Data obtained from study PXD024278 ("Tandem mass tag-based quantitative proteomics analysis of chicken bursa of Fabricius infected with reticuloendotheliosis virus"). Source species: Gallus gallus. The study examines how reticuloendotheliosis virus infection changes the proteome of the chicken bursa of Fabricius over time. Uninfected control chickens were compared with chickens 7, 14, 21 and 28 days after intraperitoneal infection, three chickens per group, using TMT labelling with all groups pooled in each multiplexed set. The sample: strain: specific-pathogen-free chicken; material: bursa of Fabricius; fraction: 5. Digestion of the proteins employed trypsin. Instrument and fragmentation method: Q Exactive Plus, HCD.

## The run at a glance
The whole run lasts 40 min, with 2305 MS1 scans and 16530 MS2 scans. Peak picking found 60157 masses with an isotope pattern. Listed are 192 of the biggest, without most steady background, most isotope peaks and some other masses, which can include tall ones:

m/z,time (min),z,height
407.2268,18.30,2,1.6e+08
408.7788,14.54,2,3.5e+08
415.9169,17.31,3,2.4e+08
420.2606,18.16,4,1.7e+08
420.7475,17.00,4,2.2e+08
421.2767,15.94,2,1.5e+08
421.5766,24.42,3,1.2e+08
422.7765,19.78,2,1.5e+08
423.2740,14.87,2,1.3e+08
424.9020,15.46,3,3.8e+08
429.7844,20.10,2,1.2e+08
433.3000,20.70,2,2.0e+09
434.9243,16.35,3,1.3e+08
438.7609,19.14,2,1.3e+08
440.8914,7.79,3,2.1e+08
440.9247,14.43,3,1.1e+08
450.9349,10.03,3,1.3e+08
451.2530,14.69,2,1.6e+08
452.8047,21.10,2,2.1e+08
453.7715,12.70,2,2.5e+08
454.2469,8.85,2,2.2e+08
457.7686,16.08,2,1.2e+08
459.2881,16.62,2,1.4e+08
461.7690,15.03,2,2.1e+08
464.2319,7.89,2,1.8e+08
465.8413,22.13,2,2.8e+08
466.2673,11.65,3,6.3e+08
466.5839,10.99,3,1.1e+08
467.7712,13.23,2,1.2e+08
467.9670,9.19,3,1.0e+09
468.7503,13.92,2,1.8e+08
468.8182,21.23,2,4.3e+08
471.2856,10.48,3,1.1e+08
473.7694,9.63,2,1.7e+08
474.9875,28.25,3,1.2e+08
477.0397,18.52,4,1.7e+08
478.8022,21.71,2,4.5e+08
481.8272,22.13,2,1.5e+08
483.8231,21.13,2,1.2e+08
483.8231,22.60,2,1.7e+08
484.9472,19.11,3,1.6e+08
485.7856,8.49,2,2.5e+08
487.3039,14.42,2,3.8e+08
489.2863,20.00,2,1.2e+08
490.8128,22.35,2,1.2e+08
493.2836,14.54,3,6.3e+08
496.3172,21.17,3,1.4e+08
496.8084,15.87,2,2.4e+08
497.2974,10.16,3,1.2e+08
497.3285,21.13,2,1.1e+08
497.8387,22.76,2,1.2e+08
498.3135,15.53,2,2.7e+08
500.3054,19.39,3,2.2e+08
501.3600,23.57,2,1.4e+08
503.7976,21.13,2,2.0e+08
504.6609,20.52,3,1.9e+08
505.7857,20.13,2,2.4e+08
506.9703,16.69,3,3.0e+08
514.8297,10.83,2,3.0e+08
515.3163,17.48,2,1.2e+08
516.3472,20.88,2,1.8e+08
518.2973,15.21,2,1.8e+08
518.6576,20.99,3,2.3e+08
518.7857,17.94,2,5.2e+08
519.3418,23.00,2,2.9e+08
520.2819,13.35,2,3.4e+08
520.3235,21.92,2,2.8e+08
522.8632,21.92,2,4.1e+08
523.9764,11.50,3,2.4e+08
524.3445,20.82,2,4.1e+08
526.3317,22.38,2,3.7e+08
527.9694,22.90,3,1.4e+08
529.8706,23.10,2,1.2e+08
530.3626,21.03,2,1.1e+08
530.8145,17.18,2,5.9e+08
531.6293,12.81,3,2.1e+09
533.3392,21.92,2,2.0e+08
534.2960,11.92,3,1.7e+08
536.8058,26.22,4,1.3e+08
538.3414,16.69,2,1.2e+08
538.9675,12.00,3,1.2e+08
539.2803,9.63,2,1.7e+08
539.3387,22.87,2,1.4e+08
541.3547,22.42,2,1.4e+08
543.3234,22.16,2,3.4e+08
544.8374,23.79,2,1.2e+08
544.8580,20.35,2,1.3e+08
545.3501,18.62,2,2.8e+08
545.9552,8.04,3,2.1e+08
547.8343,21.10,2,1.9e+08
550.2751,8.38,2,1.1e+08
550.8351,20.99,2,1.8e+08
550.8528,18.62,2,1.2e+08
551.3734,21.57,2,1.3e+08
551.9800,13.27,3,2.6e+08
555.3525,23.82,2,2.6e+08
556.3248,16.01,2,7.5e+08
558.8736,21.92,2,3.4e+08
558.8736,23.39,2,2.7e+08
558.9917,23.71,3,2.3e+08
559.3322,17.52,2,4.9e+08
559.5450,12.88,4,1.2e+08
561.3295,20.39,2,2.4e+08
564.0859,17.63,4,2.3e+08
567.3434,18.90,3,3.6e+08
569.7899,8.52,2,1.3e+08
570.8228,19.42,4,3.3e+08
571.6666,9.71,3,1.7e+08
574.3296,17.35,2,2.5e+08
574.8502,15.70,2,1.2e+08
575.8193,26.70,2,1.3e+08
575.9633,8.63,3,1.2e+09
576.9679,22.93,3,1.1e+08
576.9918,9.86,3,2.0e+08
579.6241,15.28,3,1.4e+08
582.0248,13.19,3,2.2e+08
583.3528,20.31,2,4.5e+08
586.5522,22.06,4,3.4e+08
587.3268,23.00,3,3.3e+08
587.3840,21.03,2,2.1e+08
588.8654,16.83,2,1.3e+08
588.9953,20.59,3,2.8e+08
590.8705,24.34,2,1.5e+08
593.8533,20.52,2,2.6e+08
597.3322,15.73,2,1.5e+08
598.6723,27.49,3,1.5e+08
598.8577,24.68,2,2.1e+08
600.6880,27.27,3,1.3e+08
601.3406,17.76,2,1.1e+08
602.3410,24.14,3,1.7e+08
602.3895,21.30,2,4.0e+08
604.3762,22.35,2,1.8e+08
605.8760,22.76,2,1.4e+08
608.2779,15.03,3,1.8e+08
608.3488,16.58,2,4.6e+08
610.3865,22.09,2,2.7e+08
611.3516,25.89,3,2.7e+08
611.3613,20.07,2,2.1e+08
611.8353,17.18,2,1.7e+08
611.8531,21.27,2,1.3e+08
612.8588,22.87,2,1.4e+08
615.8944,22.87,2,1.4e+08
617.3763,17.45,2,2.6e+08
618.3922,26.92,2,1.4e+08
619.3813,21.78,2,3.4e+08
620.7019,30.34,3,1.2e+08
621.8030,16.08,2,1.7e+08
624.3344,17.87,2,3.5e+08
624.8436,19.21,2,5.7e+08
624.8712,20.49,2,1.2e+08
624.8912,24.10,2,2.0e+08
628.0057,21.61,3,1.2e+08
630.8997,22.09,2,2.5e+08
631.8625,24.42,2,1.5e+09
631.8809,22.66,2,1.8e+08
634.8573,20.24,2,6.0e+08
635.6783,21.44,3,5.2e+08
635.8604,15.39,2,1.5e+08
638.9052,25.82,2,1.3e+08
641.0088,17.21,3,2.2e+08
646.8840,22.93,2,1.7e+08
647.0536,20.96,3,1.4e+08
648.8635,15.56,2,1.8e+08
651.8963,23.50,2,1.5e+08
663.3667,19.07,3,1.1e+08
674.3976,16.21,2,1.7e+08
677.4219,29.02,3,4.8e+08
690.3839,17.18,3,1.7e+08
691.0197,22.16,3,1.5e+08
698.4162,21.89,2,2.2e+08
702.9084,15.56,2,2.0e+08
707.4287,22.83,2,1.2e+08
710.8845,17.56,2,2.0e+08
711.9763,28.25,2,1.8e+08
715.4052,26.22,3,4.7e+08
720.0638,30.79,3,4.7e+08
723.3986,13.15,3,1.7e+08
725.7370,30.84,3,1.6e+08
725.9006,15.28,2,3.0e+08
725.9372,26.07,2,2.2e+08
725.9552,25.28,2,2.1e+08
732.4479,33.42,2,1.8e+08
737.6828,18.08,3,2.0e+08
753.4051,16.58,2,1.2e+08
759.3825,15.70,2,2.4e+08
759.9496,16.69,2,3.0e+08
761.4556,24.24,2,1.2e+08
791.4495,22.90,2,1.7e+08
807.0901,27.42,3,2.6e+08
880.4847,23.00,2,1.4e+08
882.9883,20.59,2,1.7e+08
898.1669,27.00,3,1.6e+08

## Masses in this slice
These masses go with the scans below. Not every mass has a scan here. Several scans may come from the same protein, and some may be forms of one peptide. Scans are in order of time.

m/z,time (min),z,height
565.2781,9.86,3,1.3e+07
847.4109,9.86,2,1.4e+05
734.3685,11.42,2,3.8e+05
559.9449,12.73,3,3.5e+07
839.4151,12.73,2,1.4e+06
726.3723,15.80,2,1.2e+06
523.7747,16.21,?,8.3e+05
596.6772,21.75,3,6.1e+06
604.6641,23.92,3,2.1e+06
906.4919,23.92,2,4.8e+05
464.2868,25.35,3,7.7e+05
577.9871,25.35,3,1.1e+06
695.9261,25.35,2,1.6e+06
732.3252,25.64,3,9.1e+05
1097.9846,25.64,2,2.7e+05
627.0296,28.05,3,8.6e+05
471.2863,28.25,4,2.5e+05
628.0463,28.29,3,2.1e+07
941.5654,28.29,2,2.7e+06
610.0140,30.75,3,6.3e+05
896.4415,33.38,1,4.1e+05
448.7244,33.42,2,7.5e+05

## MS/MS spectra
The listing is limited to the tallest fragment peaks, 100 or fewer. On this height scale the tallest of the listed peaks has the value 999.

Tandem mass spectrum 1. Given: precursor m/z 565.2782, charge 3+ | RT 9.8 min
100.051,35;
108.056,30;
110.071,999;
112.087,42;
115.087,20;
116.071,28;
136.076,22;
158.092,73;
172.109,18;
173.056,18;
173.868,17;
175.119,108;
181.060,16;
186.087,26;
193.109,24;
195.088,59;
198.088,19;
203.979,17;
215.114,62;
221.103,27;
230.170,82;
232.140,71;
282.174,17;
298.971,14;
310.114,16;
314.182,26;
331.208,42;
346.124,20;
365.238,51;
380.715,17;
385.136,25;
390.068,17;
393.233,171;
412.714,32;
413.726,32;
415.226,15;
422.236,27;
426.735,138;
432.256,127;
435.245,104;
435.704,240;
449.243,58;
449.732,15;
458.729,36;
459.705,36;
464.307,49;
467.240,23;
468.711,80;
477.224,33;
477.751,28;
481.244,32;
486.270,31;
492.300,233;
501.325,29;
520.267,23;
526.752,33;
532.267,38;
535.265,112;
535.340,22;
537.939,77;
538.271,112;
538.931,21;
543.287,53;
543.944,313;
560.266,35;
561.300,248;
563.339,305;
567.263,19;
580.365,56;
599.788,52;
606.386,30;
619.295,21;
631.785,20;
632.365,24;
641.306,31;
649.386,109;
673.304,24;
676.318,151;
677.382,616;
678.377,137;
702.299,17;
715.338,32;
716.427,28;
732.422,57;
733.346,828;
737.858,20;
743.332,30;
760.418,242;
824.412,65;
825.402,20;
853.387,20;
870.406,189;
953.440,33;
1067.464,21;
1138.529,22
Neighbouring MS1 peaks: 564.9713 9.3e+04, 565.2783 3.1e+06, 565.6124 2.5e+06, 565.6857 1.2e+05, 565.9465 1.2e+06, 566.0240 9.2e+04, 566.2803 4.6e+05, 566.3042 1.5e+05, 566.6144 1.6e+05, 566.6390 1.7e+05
Likeliest peptide: [TMT6plex]-YVANM[Oxidation]HGDETVGR (99%)
Source protein: Carboxypeptidase M (CPM, E1C041)
Fragment assignments:
175.119 → y1
232.140 → y2
331.208 → y3
432.256 → y4
561.300 → y5
676.318 → y6
733.346 → y7
870.406 → y8
435.704 → y8^2
393.233 → b1
492.300 → b2
563.339 → b3
677.382 → b4
824.412 → b5
481.244 → b6^2
567.263 → b8^2
631.785 → b9^2
158.092 → y1-NH3
215.114 → y2-NH3
314.182 → y3-NH3
415.226 → y4-NH3
543.287 → y5-H2O
715.338 → y7-H2O
853.387 → y8-NH3
953.440 → y9-CH4SO
760.418 → b5-CH4SO
673.304 → b10-H2O^2
365.238 → a1
464.307 → a2
535.340 → a3
649.386 → a4
543.944 → prec-CH4SO^3
173.056 → GD internal
186.087 → AN internal
195.088 → HG internal
310.114 → HGD internal
346.124 → DET internal
110.071 → H immonium
112.087 → R-NH3 immonium
136.076 → Y immonium
230.170 → whole tag

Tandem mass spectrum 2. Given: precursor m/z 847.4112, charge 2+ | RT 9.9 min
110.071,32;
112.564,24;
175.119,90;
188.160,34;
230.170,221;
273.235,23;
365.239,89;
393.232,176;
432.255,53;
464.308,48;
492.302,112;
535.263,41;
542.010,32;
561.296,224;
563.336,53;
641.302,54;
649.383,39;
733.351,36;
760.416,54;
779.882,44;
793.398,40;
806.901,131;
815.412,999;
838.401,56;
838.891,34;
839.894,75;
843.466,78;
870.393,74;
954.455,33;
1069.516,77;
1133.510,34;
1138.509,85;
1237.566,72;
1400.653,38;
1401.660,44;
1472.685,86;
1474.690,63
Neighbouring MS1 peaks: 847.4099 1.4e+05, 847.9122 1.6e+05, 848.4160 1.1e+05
Same neutral mass as scan 1, at another charge and at about the same time. Shared peaks include that scan's b1, b2, b3, y1, y4, y5, y7 and y8.
Likeliest peptide: [TMT6plex]-YVANM[Oxidation]HGDETVGR (99%)
Source protein: Carboxypeptidase M (CPM, E1C041)
Fragment assignments:
175.119 → y1
432.255 → y4
561.296 → y5
733.351 → y7
870.393 → y8
393.232 → b1
492.302 → b2
563.336 → b3
1133.510 → b8
760.416 → b5-CH4SO
1069.516 → b8-CH4SO
365.239 → a1
464.308 → a2
815.412 → prec-CH4SO^2
838.401 → prec-H2O^2
838.891 → prec-NH3^2
110.071 → H immonium
230.170 → whole tag

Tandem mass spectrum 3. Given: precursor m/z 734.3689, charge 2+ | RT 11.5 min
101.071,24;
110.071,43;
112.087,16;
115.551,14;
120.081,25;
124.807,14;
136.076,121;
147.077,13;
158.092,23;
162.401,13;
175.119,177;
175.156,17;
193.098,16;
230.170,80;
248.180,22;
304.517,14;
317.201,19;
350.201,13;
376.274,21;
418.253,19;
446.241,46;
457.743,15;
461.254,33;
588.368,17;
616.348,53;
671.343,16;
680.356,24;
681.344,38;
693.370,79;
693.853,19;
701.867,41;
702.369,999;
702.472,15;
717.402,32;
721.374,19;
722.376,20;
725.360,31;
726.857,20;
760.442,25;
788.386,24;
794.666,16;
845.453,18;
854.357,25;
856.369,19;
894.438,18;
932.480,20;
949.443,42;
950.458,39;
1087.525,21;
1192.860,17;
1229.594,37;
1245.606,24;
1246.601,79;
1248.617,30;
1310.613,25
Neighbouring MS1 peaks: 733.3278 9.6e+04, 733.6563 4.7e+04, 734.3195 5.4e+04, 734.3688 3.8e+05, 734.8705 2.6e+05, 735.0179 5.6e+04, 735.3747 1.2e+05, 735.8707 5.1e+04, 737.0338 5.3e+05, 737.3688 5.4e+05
Likeliest peptide: [TMT6plex]-SEGLTQSM[Oxidation]VDR (99%)
Source protein: KAT8 regulatory NSL complex subunit 3 (KANSL3, H9L0K6)
Fragment assignments:
175.119 → y1
317.201 → b1
446.241 → b2
616.348 → b4
717.402 → b5
845.453 → b6
932.480 → b7
158.092 → y1-NH3
788.386 → y7-CH4SO
418.253 → a2
702.369 → prec-CH4SO^2
725.360 → prec-H2O^2
101.071 → Q immonium
112.087 → R-NH3 immonium
230.170 → whole tag

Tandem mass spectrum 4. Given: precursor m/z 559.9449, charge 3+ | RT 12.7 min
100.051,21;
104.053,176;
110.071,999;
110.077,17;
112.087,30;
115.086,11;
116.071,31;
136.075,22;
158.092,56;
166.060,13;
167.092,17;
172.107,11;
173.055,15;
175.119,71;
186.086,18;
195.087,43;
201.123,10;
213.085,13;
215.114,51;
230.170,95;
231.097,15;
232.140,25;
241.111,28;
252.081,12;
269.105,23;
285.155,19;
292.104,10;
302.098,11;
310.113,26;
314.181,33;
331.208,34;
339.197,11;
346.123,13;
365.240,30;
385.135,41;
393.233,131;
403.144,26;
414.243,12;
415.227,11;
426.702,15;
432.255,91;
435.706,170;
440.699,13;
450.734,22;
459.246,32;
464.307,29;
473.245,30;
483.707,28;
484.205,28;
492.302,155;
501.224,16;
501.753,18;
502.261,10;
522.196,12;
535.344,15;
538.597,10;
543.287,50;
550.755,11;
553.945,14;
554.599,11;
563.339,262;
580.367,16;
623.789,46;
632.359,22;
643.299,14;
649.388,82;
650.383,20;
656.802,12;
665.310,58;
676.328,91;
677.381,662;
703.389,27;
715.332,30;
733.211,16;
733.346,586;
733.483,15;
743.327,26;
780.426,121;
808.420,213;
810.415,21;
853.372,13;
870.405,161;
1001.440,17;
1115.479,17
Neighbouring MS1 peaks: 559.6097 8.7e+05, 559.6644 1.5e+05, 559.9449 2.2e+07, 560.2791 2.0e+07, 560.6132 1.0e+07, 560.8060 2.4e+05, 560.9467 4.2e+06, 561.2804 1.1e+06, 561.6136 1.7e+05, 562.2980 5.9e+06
Against scan 2, the neutral mass is about 15.99 Da lighter. Recurring here: scan 2's b1, b2, b3, y1, y4, y7 and y8.
Likeliest peptide: [TMT6plex]-YVANMHGDETVGR (99%)
Source protein: Carboxypeptidase M (CPM, E1C041)
Fragment assignments:
175.119 → y1
232.140 → y2
331.208 → y3
432.255 → y4
676.328 → y6
733.346 → y7
870.405 → y8
435.706 → y8^2
1001.440 → y9
501.224 → y9^2
1115.479 → y10
643.299 → y12^2
393.233 → b1
492.302 → b2
563.339 → b3
677.381 → b4
808.420 → b5
473.245 → b6^2
501.753 → b7^2
623.789 → b9^2
158.092 → y1-NH3
215.114 → y2-NH3
314.181 → y3-NH3
414.243 → y4-H2O
415.227 → y4-NH3
543.287 → y5-H2O
715.332 → y7-H2O
853.372 → y8-NH3
426.702 → y8-H2O^2
550.755 → b8-NH3^2
665.310 → b10-H2O^2
365.240 → a1
464.307 → a2
535.344 → a3
649.388 → a4
780.426 → a5
553.945 → prec-H2O^3
167.092 → HG-CO internal
173.055 → GD internal
186.086 → AN internal
195.087 → HG internal
201.123 → TV internal
213.085 → ET-H2O internal
231.097 → ET internal
241.111 → MH-CO internal
269.105 → MH internal
285.155 → VAN internal
302.098 → GDE internal
310.113 → HGD internal
346.123 → DET internal
403.144 → GDET internal
104.053 → M immonium
110.071 → H immonium
112.087 → R-NH3 immonium
136.075 → Y immonium
230.170 → whole tag

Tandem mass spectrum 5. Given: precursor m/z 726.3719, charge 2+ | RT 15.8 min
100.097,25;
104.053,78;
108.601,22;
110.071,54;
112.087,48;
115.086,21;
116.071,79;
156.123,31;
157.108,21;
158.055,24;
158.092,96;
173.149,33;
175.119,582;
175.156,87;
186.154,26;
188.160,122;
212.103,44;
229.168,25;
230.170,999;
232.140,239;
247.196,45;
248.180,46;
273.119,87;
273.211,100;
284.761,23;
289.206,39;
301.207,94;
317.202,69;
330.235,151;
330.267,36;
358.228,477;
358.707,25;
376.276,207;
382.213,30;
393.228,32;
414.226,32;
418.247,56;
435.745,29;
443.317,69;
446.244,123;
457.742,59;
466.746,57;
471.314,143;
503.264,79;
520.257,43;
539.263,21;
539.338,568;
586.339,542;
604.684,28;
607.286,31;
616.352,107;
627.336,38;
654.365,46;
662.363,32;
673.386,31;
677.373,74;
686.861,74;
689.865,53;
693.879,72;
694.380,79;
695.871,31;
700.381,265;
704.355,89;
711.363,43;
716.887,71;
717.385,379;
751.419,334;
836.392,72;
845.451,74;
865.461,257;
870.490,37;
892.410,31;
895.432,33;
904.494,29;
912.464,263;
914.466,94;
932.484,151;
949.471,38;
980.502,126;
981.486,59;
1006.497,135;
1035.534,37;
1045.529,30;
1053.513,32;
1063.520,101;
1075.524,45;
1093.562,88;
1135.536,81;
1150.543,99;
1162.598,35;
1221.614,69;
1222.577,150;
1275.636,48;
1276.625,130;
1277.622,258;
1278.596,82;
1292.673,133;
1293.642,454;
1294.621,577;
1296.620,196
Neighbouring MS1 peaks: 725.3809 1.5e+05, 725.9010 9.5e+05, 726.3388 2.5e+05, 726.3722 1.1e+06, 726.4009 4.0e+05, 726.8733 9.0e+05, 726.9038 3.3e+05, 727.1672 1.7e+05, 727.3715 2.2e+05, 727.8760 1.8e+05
Against scan 3, this peptide measures about 15.99 Da lighter. Recurring here: scan 3's b1, b2, b4, b5, b6, b7 and y1.
Likeliest peptide: [TMT6plex]-SEGLTQSMVDR (99%)
Source protein: KAT8 regulatory NSL complex subunit 3 (KANSL3, H9L0K6)
Fragment assignments:
175.119 → y1
520.257 → y4
607.286 → y5
836.392 → y7
949.471 → y8
1006.497 → y9
1135.536 → y10
317.202 → b1
446.244 → b2
503.264 → b3
616.352 → b4
717.385 → b5
845.451 → b6
932.484 → b7
1063.520 → b8
1162.598 → b9
1277.622 → b10
157.108 → y1-H2O
158.092 → y1-NH3
273.119 → y2-NH3
914.466 → b7-H2O
1045.529 → b8-H2O
289.206 → a1
418.247 → a2
904.494 → a7
1035.534 → a8
104.053 → M immonium
112.087 → R-NH3 immonium
230.170 → whole tag
Looks chimeric with: [TMT6plex]-QIDNPDYK[TMT6plex], charge 2, m/z 725.90; its peaks: y1 376.276, b2 471.314, y2 539.338, b3 586.339, y3 654.365, b4 700.381, y4 751.419, y5 865.461, b6 912.464, b7 1075.524

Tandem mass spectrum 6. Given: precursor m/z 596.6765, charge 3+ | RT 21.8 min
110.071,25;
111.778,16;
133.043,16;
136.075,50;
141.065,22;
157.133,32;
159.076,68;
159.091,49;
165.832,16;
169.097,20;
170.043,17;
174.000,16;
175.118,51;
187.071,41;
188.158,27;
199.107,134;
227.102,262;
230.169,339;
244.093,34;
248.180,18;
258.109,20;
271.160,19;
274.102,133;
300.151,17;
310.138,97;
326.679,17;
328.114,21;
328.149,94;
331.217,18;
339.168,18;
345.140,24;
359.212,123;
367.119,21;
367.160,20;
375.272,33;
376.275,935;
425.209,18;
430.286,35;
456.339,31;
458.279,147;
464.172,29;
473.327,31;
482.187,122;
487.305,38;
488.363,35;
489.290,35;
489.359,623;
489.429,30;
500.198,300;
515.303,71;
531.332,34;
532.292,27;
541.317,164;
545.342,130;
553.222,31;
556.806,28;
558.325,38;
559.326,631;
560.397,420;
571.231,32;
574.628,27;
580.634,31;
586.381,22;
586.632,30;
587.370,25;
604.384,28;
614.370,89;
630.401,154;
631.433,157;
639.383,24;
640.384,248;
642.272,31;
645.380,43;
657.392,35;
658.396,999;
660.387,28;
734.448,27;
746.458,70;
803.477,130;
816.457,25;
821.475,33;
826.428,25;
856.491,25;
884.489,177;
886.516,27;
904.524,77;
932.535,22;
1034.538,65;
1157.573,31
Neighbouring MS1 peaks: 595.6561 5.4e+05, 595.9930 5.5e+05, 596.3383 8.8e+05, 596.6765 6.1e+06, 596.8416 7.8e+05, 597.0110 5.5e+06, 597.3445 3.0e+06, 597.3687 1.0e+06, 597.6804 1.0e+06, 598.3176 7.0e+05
Likeliest peptide: [TMT6plex]-EVTVPETGDAAIK[TMT6plex] (99%)
Source protein: Opioid growth factor receptor (OGFR, A0A8V0ZHG9)
Fragment assignments:
376.275 → y1
489.359 → y2
560.397 → y3
631.433 → y4
746.458 → y5
803.477 → y6
904.524 → y7
359.212 → b1
458.279 → b2
559.326 → b3
658.396 → b4
884.489 → b6
886.516 → y7-H2O
556.806 → y9-H2O^2
541.317 → b3-H2O
640.384 → b4-H2O
331.217 → a1
430.286 → a2
531.332 → a3
630.401 → a4
856.491 → a6
141.065 → TG-H2O internal
159.076 → TG internal
187.071 → DA internal
199.107 → PE-CO internal
227.102 → PE internal
244.093 → GDA internal
258.109 → DAA internal
274.102 → TGD internal
310.138 → PET-H2O internal
328.149 → PET internal
345.140 → TGDA internal
500.198 → PETGD internal
571.231 → PETGDA internal
230.169 → whole tag

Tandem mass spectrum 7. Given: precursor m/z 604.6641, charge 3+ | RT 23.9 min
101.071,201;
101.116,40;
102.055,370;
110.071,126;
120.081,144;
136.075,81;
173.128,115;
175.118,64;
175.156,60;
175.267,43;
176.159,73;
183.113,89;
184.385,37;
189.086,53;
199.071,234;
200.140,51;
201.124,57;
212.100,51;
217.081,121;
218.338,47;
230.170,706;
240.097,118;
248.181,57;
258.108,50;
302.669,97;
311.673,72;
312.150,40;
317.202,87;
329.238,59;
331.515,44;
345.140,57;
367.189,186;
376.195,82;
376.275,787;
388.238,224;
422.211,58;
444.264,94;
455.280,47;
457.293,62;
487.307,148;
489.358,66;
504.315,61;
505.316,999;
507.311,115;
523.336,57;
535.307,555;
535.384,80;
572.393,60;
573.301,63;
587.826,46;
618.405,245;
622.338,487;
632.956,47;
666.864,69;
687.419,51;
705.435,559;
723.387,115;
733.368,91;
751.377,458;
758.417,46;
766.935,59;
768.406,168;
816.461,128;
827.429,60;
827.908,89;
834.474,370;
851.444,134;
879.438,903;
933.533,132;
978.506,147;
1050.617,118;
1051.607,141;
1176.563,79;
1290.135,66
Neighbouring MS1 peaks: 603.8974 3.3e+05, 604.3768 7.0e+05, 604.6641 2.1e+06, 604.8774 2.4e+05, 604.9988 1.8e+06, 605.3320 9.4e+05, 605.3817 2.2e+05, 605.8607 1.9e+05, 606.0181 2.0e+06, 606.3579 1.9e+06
Likeliest peptide: [TMT6plex]-SAFSEQVESLEK[TMT6plex] (99%)
Source protein: Biogenesis of lysosomal organelles complex 1 subunit 4 (BLOC1S4, A0A8V0XQL1)
Fragment assignments:
376.275 → y1
505.316 → y2
618.405 → y3
705.435 → y4
834.474 → y5
317.202 → b1
388.238 → b2
535.307 → b3
622.338 → b4
751.377 → b5
879.438 → b6
978.506 → b7
487.307 → y2-H2O
687.419 → y4-H2O
816.461 → y5-H2O
733.368 → b5-H2O
1176.563 → b9-H2O
507.311 → a3
723.387 → a5
851.444 → a6
173.128 → SL-CO internal
183.113 → SL-H2O internal
189.086 → SE-CO internal
199.071 → SE-H2O internal
201.124 → SL internal
217.081 → SE internal
240.097 → EQ-H2O internal
258.108 → EQ internal
345.140 → SEQ internal
101.071 → Q immonium
102.055 → E immonium
120.081 → F immonium
230.170 → whole tag

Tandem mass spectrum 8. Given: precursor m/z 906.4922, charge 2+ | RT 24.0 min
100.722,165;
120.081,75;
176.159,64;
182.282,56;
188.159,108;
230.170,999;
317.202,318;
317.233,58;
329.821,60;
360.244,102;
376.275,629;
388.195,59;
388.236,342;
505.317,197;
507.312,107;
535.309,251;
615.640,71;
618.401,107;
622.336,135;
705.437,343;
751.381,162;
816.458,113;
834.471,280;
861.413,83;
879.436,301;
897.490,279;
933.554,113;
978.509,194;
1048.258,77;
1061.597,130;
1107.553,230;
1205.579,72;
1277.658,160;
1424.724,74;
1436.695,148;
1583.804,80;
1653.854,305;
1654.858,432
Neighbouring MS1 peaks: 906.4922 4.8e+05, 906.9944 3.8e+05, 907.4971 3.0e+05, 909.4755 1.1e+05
Same neutral mass as scan 7, in a different charge state and at about the same time. Recurring here: that scan's b5, b6, b7, y1, y2, y3, y4 and y5.
Likeliest peptide: [TMT6plex]-SAFSEQVESLEK[TMT6plex] (99%)
Source protein: Biogenesis of lysosomal organelles complex 1 subunit 4 (BLOC1S4, A0A8V0XQL1)
Fragment assignments:
376.275 → y1
505.317 → y2
618.401 → y3
705.437 → y4
834.471 → y5
933.554 → y6
1061.597 → y7
1277.658 → y9
1424.724 → y10
317.202 → b1
388.236 → b2
535.309 → b3
622.336 → b4
751.381 → b5
879.436 → b6
978.509 → b7
1107.553 → b8
1436.695 → b11
816.458 → y5-H2O
360.244 → a2
507.312 → a3
897.490 → prec-H2O^2
120.081 → F immonium
230.170 → whole tag

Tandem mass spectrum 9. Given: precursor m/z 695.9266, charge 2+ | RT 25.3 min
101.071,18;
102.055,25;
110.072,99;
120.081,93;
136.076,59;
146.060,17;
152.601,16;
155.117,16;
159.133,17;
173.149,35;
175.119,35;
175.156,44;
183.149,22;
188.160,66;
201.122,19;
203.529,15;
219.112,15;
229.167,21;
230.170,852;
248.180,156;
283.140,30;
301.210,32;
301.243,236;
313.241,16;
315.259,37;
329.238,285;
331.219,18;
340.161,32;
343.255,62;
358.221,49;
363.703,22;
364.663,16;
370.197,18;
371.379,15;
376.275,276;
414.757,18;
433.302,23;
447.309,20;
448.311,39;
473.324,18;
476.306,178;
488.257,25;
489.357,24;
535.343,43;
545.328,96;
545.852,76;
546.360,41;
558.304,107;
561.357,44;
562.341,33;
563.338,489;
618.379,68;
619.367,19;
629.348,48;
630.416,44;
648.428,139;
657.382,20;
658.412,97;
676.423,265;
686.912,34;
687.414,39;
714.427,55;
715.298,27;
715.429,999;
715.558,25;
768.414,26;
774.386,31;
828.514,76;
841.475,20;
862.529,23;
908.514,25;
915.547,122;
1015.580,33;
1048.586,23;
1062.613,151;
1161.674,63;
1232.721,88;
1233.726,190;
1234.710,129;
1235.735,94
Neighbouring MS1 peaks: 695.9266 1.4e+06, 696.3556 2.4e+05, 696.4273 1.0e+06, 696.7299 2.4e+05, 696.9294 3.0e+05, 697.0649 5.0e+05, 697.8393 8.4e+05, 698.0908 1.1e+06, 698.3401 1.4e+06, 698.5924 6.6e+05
Likeliest peptide: [TMT6plex]-VFSIPGGQK[TMT6plex] (99%)
Source protein: WD repeat domain, phosphoinositide interacting 1 (WIPI1, A0A1D5PNT9)
Fragment assignments:
376.275 → y1
561.357 → y3
618.379 → y4
715.429 → y5
358.221 → y5^2
828.514 → y6
414.757 → y6^2
915.547 → y7
1062.613 → y8
329.238 → b1
476.306 → b2
563.338 → b3
676.423 → b4
1015.580 → b8
545.328 → b3-H2O
658.412 → b4-H2O
301.243 → a1
448.311 → a2
535.343 → a3
648.428 → a4
687.414 → prec-NH3^2
201.122 → SI internal
340.161 → PGGQ internal
101.071 → Q immonium
120.081 → F immonium
230.170 → whole tag

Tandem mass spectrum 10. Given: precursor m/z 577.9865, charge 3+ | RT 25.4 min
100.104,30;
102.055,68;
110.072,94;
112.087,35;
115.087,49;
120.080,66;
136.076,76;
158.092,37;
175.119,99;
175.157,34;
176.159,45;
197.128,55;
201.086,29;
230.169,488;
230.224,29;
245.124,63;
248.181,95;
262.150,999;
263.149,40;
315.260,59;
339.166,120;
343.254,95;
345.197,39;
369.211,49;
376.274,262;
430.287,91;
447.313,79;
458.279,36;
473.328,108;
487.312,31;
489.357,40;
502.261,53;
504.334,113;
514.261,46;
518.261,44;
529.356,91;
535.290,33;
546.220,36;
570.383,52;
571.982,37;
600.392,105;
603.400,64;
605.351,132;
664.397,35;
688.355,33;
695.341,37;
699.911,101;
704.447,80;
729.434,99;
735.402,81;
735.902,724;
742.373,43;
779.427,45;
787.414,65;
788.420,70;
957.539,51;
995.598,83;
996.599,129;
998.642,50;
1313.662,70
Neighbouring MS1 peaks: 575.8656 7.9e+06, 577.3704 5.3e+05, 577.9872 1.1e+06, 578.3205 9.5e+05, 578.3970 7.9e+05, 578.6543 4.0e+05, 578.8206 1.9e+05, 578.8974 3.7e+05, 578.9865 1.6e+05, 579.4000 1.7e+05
Likeliest peptide: [TMT6plex]-LSVAELDRELDSR (99%)
Source protein: Vacuolar protein sorting-associated protein 8 homolog (VPS8, A0A8V0ZSS0)
Fragment assignments:
175.119 → y1
262.150 → y2
502.261 → y8^2
343.254 → b1
430.287 → b2
529.356 → b3
600.392 → b4
729.434 → b5
957.539 → b7
735.902 → b11^2
779.427 → b12^2
158.092 → y1-NH3
245.124 → y2-NH3
315.260 → a1
571.982 → prec-H2O^3
201.086 → AE internal
514.261 → ELDR internal
102.055 → E immonium
112.087 → R-NH3 immonium
230.169 → whole tag

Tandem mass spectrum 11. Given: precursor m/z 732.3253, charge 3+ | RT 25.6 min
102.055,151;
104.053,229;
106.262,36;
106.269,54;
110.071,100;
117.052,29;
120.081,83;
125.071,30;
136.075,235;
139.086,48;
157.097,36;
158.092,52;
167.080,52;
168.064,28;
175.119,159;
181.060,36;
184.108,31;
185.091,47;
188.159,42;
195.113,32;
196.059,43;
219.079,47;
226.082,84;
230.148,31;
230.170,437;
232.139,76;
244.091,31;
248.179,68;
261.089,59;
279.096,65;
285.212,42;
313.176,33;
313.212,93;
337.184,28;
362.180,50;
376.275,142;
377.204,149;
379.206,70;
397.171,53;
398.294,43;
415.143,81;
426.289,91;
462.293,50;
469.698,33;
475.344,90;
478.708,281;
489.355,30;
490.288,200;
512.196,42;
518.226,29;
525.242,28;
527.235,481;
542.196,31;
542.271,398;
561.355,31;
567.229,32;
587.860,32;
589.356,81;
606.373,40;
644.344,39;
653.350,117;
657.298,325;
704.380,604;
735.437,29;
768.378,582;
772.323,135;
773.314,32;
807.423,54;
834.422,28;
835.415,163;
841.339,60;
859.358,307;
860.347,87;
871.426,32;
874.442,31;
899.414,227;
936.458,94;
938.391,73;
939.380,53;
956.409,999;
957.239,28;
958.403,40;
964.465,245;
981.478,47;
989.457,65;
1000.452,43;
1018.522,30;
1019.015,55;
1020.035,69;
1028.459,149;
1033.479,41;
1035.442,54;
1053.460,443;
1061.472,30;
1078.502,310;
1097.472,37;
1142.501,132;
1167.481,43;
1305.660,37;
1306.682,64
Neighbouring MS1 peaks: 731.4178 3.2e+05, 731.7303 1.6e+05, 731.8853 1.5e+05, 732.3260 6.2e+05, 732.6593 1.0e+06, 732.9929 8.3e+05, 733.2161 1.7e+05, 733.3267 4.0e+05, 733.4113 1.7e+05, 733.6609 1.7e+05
Likeliest peptide: [TMT6plex]-M[Oxidation]LYDMENPPSDDYFGR (99%)
Source protein: Lipoma-preferred partner homolog (LPP, Q5F464)
Fragment assignments:
175.119 → y1
232.139 → y2
379.206 → y3
542.271 → y4
657.298 → y5
772.323 → y6
859.358 → y7
956.409 → y8
478.708 → y8^2
1053.460 → y9
527.235 → y9^2
377.204 → b1
490.288 → b2
653.350 → b3
768.378 → b4
899.414 → b5
1028.459 → b6
1142.501 → b7
158.092 → y1-NH3
362.180 → y3-NH3
525.242 → y4-NH3
841.339 → y7-H2O
938.391 → y8-H2O
939.380 → y8-NH3
469.698 → y8-H2O^2
1035.442 → y9-H2O
518.226 → y9-H2O^2
426.289 → b2-CH4SO
589.356 → b3-CH4SO
704.380 → b4-CH4SO
835.415 → b5-CH4SO
964.465 → b6-CH4SO
1078.502 → b7-CH4SO
462.293 → a2
871.426 → a5
157.097 → PS-CO internal
167.080 → PS-H2O internal
185.091 → PS internal
195.113 → PP internal
226.082 → EN-H2O internal
244.091 → EN internal
261.089 → ME internal
279.096 → YD internal
397.171 → PPSD internal
415.143 → PSDD internal
512.196 → PPSDD internal
102.055 → E immonium
104.053 → M immonium
120.081 → F immonium
136.075 → Y immonium
230.170 → whole tag

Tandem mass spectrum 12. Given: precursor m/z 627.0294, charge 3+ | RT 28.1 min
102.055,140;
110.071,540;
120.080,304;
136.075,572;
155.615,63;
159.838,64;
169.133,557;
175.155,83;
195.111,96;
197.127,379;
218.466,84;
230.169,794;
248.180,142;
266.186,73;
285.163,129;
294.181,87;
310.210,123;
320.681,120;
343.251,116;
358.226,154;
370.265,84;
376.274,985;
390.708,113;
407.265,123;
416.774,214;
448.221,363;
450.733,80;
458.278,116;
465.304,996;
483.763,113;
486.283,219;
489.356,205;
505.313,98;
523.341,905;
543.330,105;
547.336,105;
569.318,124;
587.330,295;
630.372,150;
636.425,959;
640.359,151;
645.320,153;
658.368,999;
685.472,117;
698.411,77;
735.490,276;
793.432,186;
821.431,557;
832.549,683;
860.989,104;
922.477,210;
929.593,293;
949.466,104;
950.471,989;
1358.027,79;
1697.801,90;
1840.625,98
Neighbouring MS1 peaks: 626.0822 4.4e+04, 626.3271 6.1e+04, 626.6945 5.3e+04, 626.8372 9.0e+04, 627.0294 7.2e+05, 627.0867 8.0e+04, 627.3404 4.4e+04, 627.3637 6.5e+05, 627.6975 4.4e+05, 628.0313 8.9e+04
Likeliest peptide: [TMT6plex]-QQTAYEPPVLFK[TMT6plex] (99%)
Source protein: Biogenesis of lysosomal organelles complex 1 subunit 4 (BLOC1S4, A0A8V0XQL1)
Fragment assignments:
376.274 → y1
523.341 → y2
636.425 → y3
735.490 → y4
832.549 → y5
416.774 → y5^2
929.593 → y6
465.304 → y6^2
358.226 → b1
486.283 → b2
587.330 → b3
658.368 → b4
821.431 → b5
950.471 → b6
569.318 → b3-H2O
640.359 → b4-H2O
630.372 → a4
793.432 → a5
922.477 → a6
169.133 → PV-CO internal
195.111 → PP internal
197.127 → PV internal
294.181 → PPV internal
310.210 → PVL internal
407.265 → PPVL internal
102.055 → E immonium
120.080 → F immonium
136.075 → Y immonium
230.169 → whole tag

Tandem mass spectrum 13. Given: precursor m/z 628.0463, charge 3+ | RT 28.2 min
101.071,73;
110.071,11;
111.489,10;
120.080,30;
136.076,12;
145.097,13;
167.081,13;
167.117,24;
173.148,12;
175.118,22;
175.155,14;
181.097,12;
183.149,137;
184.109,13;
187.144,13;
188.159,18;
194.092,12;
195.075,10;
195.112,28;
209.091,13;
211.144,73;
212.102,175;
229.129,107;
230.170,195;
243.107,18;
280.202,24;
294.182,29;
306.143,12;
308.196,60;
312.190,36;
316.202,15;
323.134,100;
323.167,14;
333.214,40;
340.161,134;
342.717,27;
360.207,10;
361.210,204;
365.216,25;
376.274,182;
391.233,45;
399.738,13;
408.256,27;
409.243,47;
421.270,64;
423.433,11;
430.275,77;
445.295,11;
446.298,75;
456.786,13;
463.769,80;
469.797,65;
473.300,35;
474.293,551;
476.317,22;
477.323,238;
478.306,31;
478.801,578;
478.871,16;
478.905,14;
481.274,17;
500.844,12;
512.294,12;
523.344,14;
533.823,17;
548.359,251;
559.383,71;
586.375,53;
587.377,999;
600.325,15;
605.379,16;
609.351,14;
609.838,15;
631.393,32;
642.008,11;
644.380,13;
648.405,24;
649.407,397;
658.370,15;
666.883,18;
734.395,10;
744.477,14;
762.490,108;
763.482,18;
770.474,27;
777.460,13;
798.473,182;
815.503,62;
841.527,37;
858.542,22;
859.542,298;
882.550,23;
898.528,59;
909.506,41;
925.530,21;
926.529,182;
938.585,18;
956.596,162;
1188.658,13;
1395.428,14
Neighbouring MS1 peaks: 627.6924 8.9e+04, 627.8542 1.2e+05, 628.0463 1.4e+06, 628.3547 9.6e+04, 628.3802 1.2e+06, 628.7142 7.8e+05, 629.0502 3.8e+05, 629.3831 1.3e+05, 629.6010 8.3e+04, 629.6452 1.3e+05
Likeliest peptide: [TMT6plex]-MIIPNQPPLTATK[TMT6plex] (99%)
Source protein: Lipoma-preferred partner homolog (LPP, Q5F464)
Fragment assignments:
376.274 → y1
477.323 → y2
548.359 → y3
649.407 → y4
762.490 → y5
859.542 → y6
430.275 → y6^2
956.596 → y7
478.801 → y7^2
361.210 → b1
474.293 → b2
587.377 → b3
798.473 → b5
926.529 → b6
631.393 → y4-H2O
316.202 → y4-H2O^2
744.477 → y5-H2O
841.527 → y6-H2O
421.270 → y6-H2O^2
938.585 → y7-H2O
469.797 → y7-H2O^2
533.823 → y8-H2O^2
909.506 → b6-NH3
333.214 → a1
446.298 → a2
559.383 → a3
770.474 → a5
167.117 → PP-CO internal
183.149 → IP-CO internal
184.109 → PN-CO internal
195.112 → PP internal
211.144 → IP internal
212.102 → PN internal
243.107 → NQ internal
294.182 → PLT-H2O internal
308.196 → PPL internal
312.190 → PLT internal
340.161 → PNQ internal
409.243 → PPLT internal
101.071 → Q immonium
230.170 → whole tag

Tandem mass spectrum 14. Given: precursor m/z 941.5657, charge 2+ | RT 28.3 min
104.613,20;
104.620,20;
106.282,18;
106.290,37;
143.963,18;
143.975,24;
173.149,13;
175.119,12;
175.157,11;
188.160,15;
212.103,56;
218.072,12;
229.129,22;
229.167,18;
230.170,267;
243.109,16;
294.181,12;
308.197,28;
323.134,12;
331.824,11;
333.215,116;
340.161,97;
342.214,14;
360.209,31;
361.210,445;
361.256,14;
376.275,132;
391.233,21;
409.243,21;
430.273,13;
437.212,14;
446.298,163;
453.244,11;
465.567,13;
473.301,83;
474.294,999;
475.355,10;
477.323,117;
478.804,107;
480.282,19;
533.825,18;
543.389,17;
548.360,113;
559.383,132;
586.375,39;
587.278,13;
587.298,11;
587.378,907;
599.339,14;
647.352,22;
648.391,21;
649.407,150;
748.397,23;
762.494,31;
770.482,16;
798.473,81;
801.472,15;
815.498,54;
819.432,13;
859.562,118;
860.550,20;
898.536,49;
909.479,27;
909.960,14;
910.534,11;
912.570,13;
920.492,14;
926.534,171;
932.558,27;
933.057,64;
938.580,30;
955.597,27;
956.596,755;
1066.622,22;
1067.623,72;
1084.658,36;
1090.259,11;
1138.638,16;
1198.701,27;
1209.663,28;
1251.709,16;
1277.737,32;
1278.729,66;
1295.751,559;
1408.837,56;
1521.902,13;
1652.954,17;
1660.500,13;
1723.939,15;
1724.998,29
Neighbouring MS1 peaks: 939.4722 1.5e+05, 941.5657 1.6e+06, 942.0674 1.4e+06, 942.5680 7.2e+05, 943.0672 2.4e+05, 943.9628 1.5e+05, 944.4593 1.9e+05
Same neutral mass as scan 13, in a different charge state and at about the same time. Shared peaks include scan 13's y1, y2, y3, y4, y5, y6^2, y7 and y7^2.
Likeliest peptide: [TMT6plex]-MIIPNQPPLTATK[TMT6plex] (99%)
Source protein: Lipoma-preferred partner homolog (LPP, Q5F464)
Fragment assignments:
376.275 → y1
477.323 → y2
548.360 → y3
649.407 → y4
762.494 → y5
430.273 → y6^2
956.596 → y7
478.804 → y7^2
1084.658 → y8
1198.701 → y9
1295.751 → y10
1408.837 → y11
361.210 → b1
474.294 → b2
587.378 → b3
798.473 → b5
926.534 → b6
938.580 → y7-H2O
1067.623 → y8-NH3
533.825 → y8-H2O^2
1277.737 → y10-H2O
1278.729 → y10-NH3
333.215 → a1
446.298 → a2
559.383 → a3
770.482 → a5
898.536 → a6
932.558 → prec-H2O^2
933.057 → prec-NH3^2
212.103 → PN internal
243.109 → NQ internal
308.197 → PPL internal
340.161 → PNQ internal
409.243 → PPLT internal
437.212 → PNQP internal
453.244 → IPNQ internal
480.282 → PPLTA internal
647.352 → PNQPPL internal
230.170 → whole tag

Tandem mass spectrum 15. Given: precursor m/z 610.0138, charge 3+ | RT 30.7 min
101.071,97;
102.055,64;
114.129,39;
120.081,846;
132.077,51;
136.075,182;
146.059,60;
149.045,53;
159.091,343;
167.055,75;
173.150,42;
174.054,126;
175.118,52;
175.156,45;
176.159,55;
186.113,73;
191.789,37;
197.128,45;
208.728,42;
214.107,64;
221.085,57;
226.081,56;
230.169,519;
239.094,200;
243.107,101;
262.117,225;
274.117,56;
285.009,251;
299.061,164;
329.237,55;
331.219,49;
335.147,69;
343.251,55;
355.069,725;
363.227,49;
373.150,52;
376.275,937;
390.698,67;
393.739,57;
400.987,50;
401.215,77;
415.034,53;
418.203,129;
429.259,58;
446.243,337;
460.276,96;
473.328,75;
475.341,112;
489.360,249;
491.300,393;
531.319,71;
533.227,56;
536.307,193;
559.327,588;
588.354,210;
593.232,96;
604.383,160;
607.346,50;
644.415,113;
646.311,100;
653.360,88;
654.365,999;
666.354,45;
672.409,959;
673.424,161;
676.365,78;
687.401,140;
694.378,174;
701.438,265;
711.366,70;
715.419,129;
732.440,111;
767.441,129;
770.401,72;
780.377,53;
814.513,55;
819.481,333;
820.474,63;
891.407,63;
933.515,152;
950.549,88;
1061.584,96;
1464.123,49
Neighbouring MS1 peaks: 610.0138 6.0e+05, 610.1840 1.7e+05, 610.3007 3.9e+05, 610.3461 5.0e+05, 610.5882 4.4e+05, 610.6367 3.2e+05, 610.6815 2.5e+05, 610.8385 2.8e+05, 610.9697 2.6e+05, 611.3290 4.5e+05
Likeliest peptide: [TMT6plex]-TDLLFNQIYDK[TMT6plex] (99%)
Source protein: Vacuolar protein sorting-associated protein 8 homolog (VPS8, A0A8V0ZSS0)
Fragment assignments:
376.275 → y1
491.300 → y2
654.365 → y3
767.441 → y4
331.219 → b1
446.243 → b2
559.327 → b3
672.409 → b4
819.481 → b5
933.515 → b6
1061.584 → b7
644.415 → a4
243.107 → NQ internal
262.117 → FN internal
101.071 → Q immonium
120.081 → F immonium
136.075 → Y immonium
230.169 → whole tag

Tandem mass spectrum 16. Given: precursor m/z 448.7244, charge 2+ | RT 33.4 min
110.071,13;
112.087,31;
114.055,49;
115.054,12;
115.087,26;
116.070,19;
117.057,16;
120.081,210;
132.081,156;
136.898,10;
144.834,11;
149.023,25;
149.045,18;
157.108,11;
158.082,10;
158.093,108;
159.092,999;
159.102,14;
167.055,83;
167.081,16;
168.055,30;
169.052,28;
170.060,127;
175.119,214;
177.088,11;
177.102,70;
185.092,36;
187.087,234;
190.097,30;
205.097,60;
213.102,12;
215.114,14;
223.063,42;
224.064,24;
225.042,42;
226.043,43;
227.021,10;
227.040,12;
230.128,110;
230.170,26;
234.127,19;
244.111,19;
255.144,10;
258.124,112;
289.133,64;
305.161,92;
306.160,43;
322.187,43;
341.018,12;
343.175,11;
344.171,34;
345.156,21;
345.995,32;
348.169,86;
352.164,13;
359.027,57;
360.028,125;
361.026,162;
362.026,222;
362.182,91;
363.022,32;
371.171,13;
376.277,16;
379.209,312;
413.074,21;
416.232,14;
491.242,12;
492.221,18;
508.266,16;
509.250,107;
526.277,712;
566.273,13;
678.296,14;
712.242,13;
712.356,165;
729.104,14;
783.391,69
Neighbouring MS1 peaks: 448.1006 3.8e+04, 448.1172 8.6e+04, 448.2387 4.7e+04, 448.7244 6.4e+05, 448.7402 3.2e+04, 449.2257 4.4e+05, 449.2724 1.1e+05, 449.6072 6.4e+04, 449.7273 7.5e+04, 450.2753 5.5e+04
Likeliest peptide: [Acetyl]-AAWFGFR (99%)
Source protein: Opioid growth factor receptor (OGFR, A0A8V0ZHG9)
Fragment assignments:
175.119 → y1
322.187 → y2
379.209 → y3
526.277 → y4
712.356 → y5
783.391 → y6
114.055 → b1
185.092 → b2
371.171 → b3
157.108 → y1-H2O
158.093 → y1-NH3
305.161 → y2-NH3
362.182 → y3-NH3
508.266 → y4-H2O
509.250 → y4-NH3
348.169 → y5-NH3^2
167.081 → b2-H2O
343.175 → a3
177.102 → FG-CO internal
205.097 → FG internal
230.128 → AW-CO internal
258.124 → AW internal
352.164 → FGF internal
112.087 → R-NH3 immonium
120.081 → F immonium
159.092 → W immonium

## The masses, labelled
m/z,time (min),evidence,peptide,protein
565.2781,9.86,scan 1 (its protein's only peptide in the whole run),[TMT6plex]-YVANM[Oxidation]HGDETVGR,CPM (rests on one peptide)
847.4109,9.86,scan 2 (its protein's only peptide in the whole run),[TMT6plex]-YVANM[Oxidation]HGDETVGR,CPM (rests on one peptide)
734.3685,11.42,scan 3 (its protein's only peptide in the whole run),[TMT6plex]-SEGLTQSM[Oxidation]VDR,KANSL3 (rests on one peptide)
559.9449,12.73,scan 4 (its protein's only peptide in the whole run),[TMT6plex]-YVANMHGDETVGR,CPM (rests on one peptide)
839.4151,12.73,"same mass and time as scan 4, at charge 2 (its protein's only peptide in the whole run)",[TMT6plex]-YVANMHGDETVGR,CPM (rests on one peptide)
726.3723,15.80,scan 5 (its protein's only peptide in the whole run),[TMT6plex]-SEGLTQSMVDR,KANSL3 (rests on one peptide)
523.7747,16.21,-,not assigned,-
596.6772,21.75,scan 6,[TMT6plex]-EVTVPETGDAAIK[TMT6plex],OGFR
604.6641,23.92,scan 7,[TMT6plex]-SAFSEQVESLEK[TMT6plex],BLOC1S4
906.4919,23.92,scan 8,[TMT6plex]-SAFSEQVESLEK[TMT6plex],BLOC1S4
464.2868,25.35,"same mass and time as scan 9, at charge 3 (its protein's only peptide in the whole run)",[TMT6plex]-VFSIPGGQK[TMT6plex],WIPI1 (rests on one peptide)
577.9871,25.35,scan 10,[TMT6plex]-LSVAELDRELDSR,VPS8
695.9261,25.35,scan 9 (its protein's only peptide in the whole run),[TMT6plex]-VFSIPGGQK[TMT6plex],WIPI1 (rests on one peptide)
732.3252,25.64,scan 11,[TMT6plex]-M[Oxidation]LYDMENPPSDDYFGR,LPP
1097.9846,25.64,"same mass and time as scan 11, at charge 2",[TMT6plex]-M[Oxidation]LYDMENPPSDDYFGR,LPP
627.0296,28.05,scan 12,[TMT6plex]-QQTAYEPPVLFK[TMT6plex],BLOC1S4
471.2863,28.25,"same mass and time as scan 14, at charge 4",[TMT6plex]-MIIPNQPPLTATK[TMT6plex],LPP
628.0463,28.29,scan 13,[TMT6plex]-MIIPNQPPLTATK[TMT6plex],LPP
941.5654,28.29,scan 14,[TMT6plex]-MIIPNQPPLTATK[TMT6plex],LPP
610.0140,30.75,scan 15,[TMT6plex]-TDLLFNQIYDK[TMT6plex],VPS8
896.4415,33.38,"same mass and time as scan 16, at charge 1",[Acetyl]-AAWFGFR,OGFR
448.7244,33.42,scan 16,[Acetyl]-AAWFGFR,OGFR

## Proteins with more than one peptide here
- Scans 6 and 16: 2 peptides of Opioid growth factor receptor (OGFR, A0A8V0ZHG9). These scans cover residues 2-8 and 493-505 of its 617 residues.
- Scans 7, 8 and 12: 2 peptides of Biogenesis of lysosomal organelles complex 1 subunit 4 (BLOC1S4, A0A8V0XQL1). These scans cover residues 75-86 and 190-201 of its 214 residues.
- Scans 10 and 15: 2 peptides of Vacuolar protein sorting-associated protein 8 homolog (VPS8, A0A8V0ZSS0). These scans cover residues 124-136 and 680-690 of its 1494 residues.
- Scans 11, 13 and 14: 2 peptides of Lipoma-preferred partner homolog (LPP, Q5F464). These scans cover residues 166-178 and 392-407 of its 604 residues.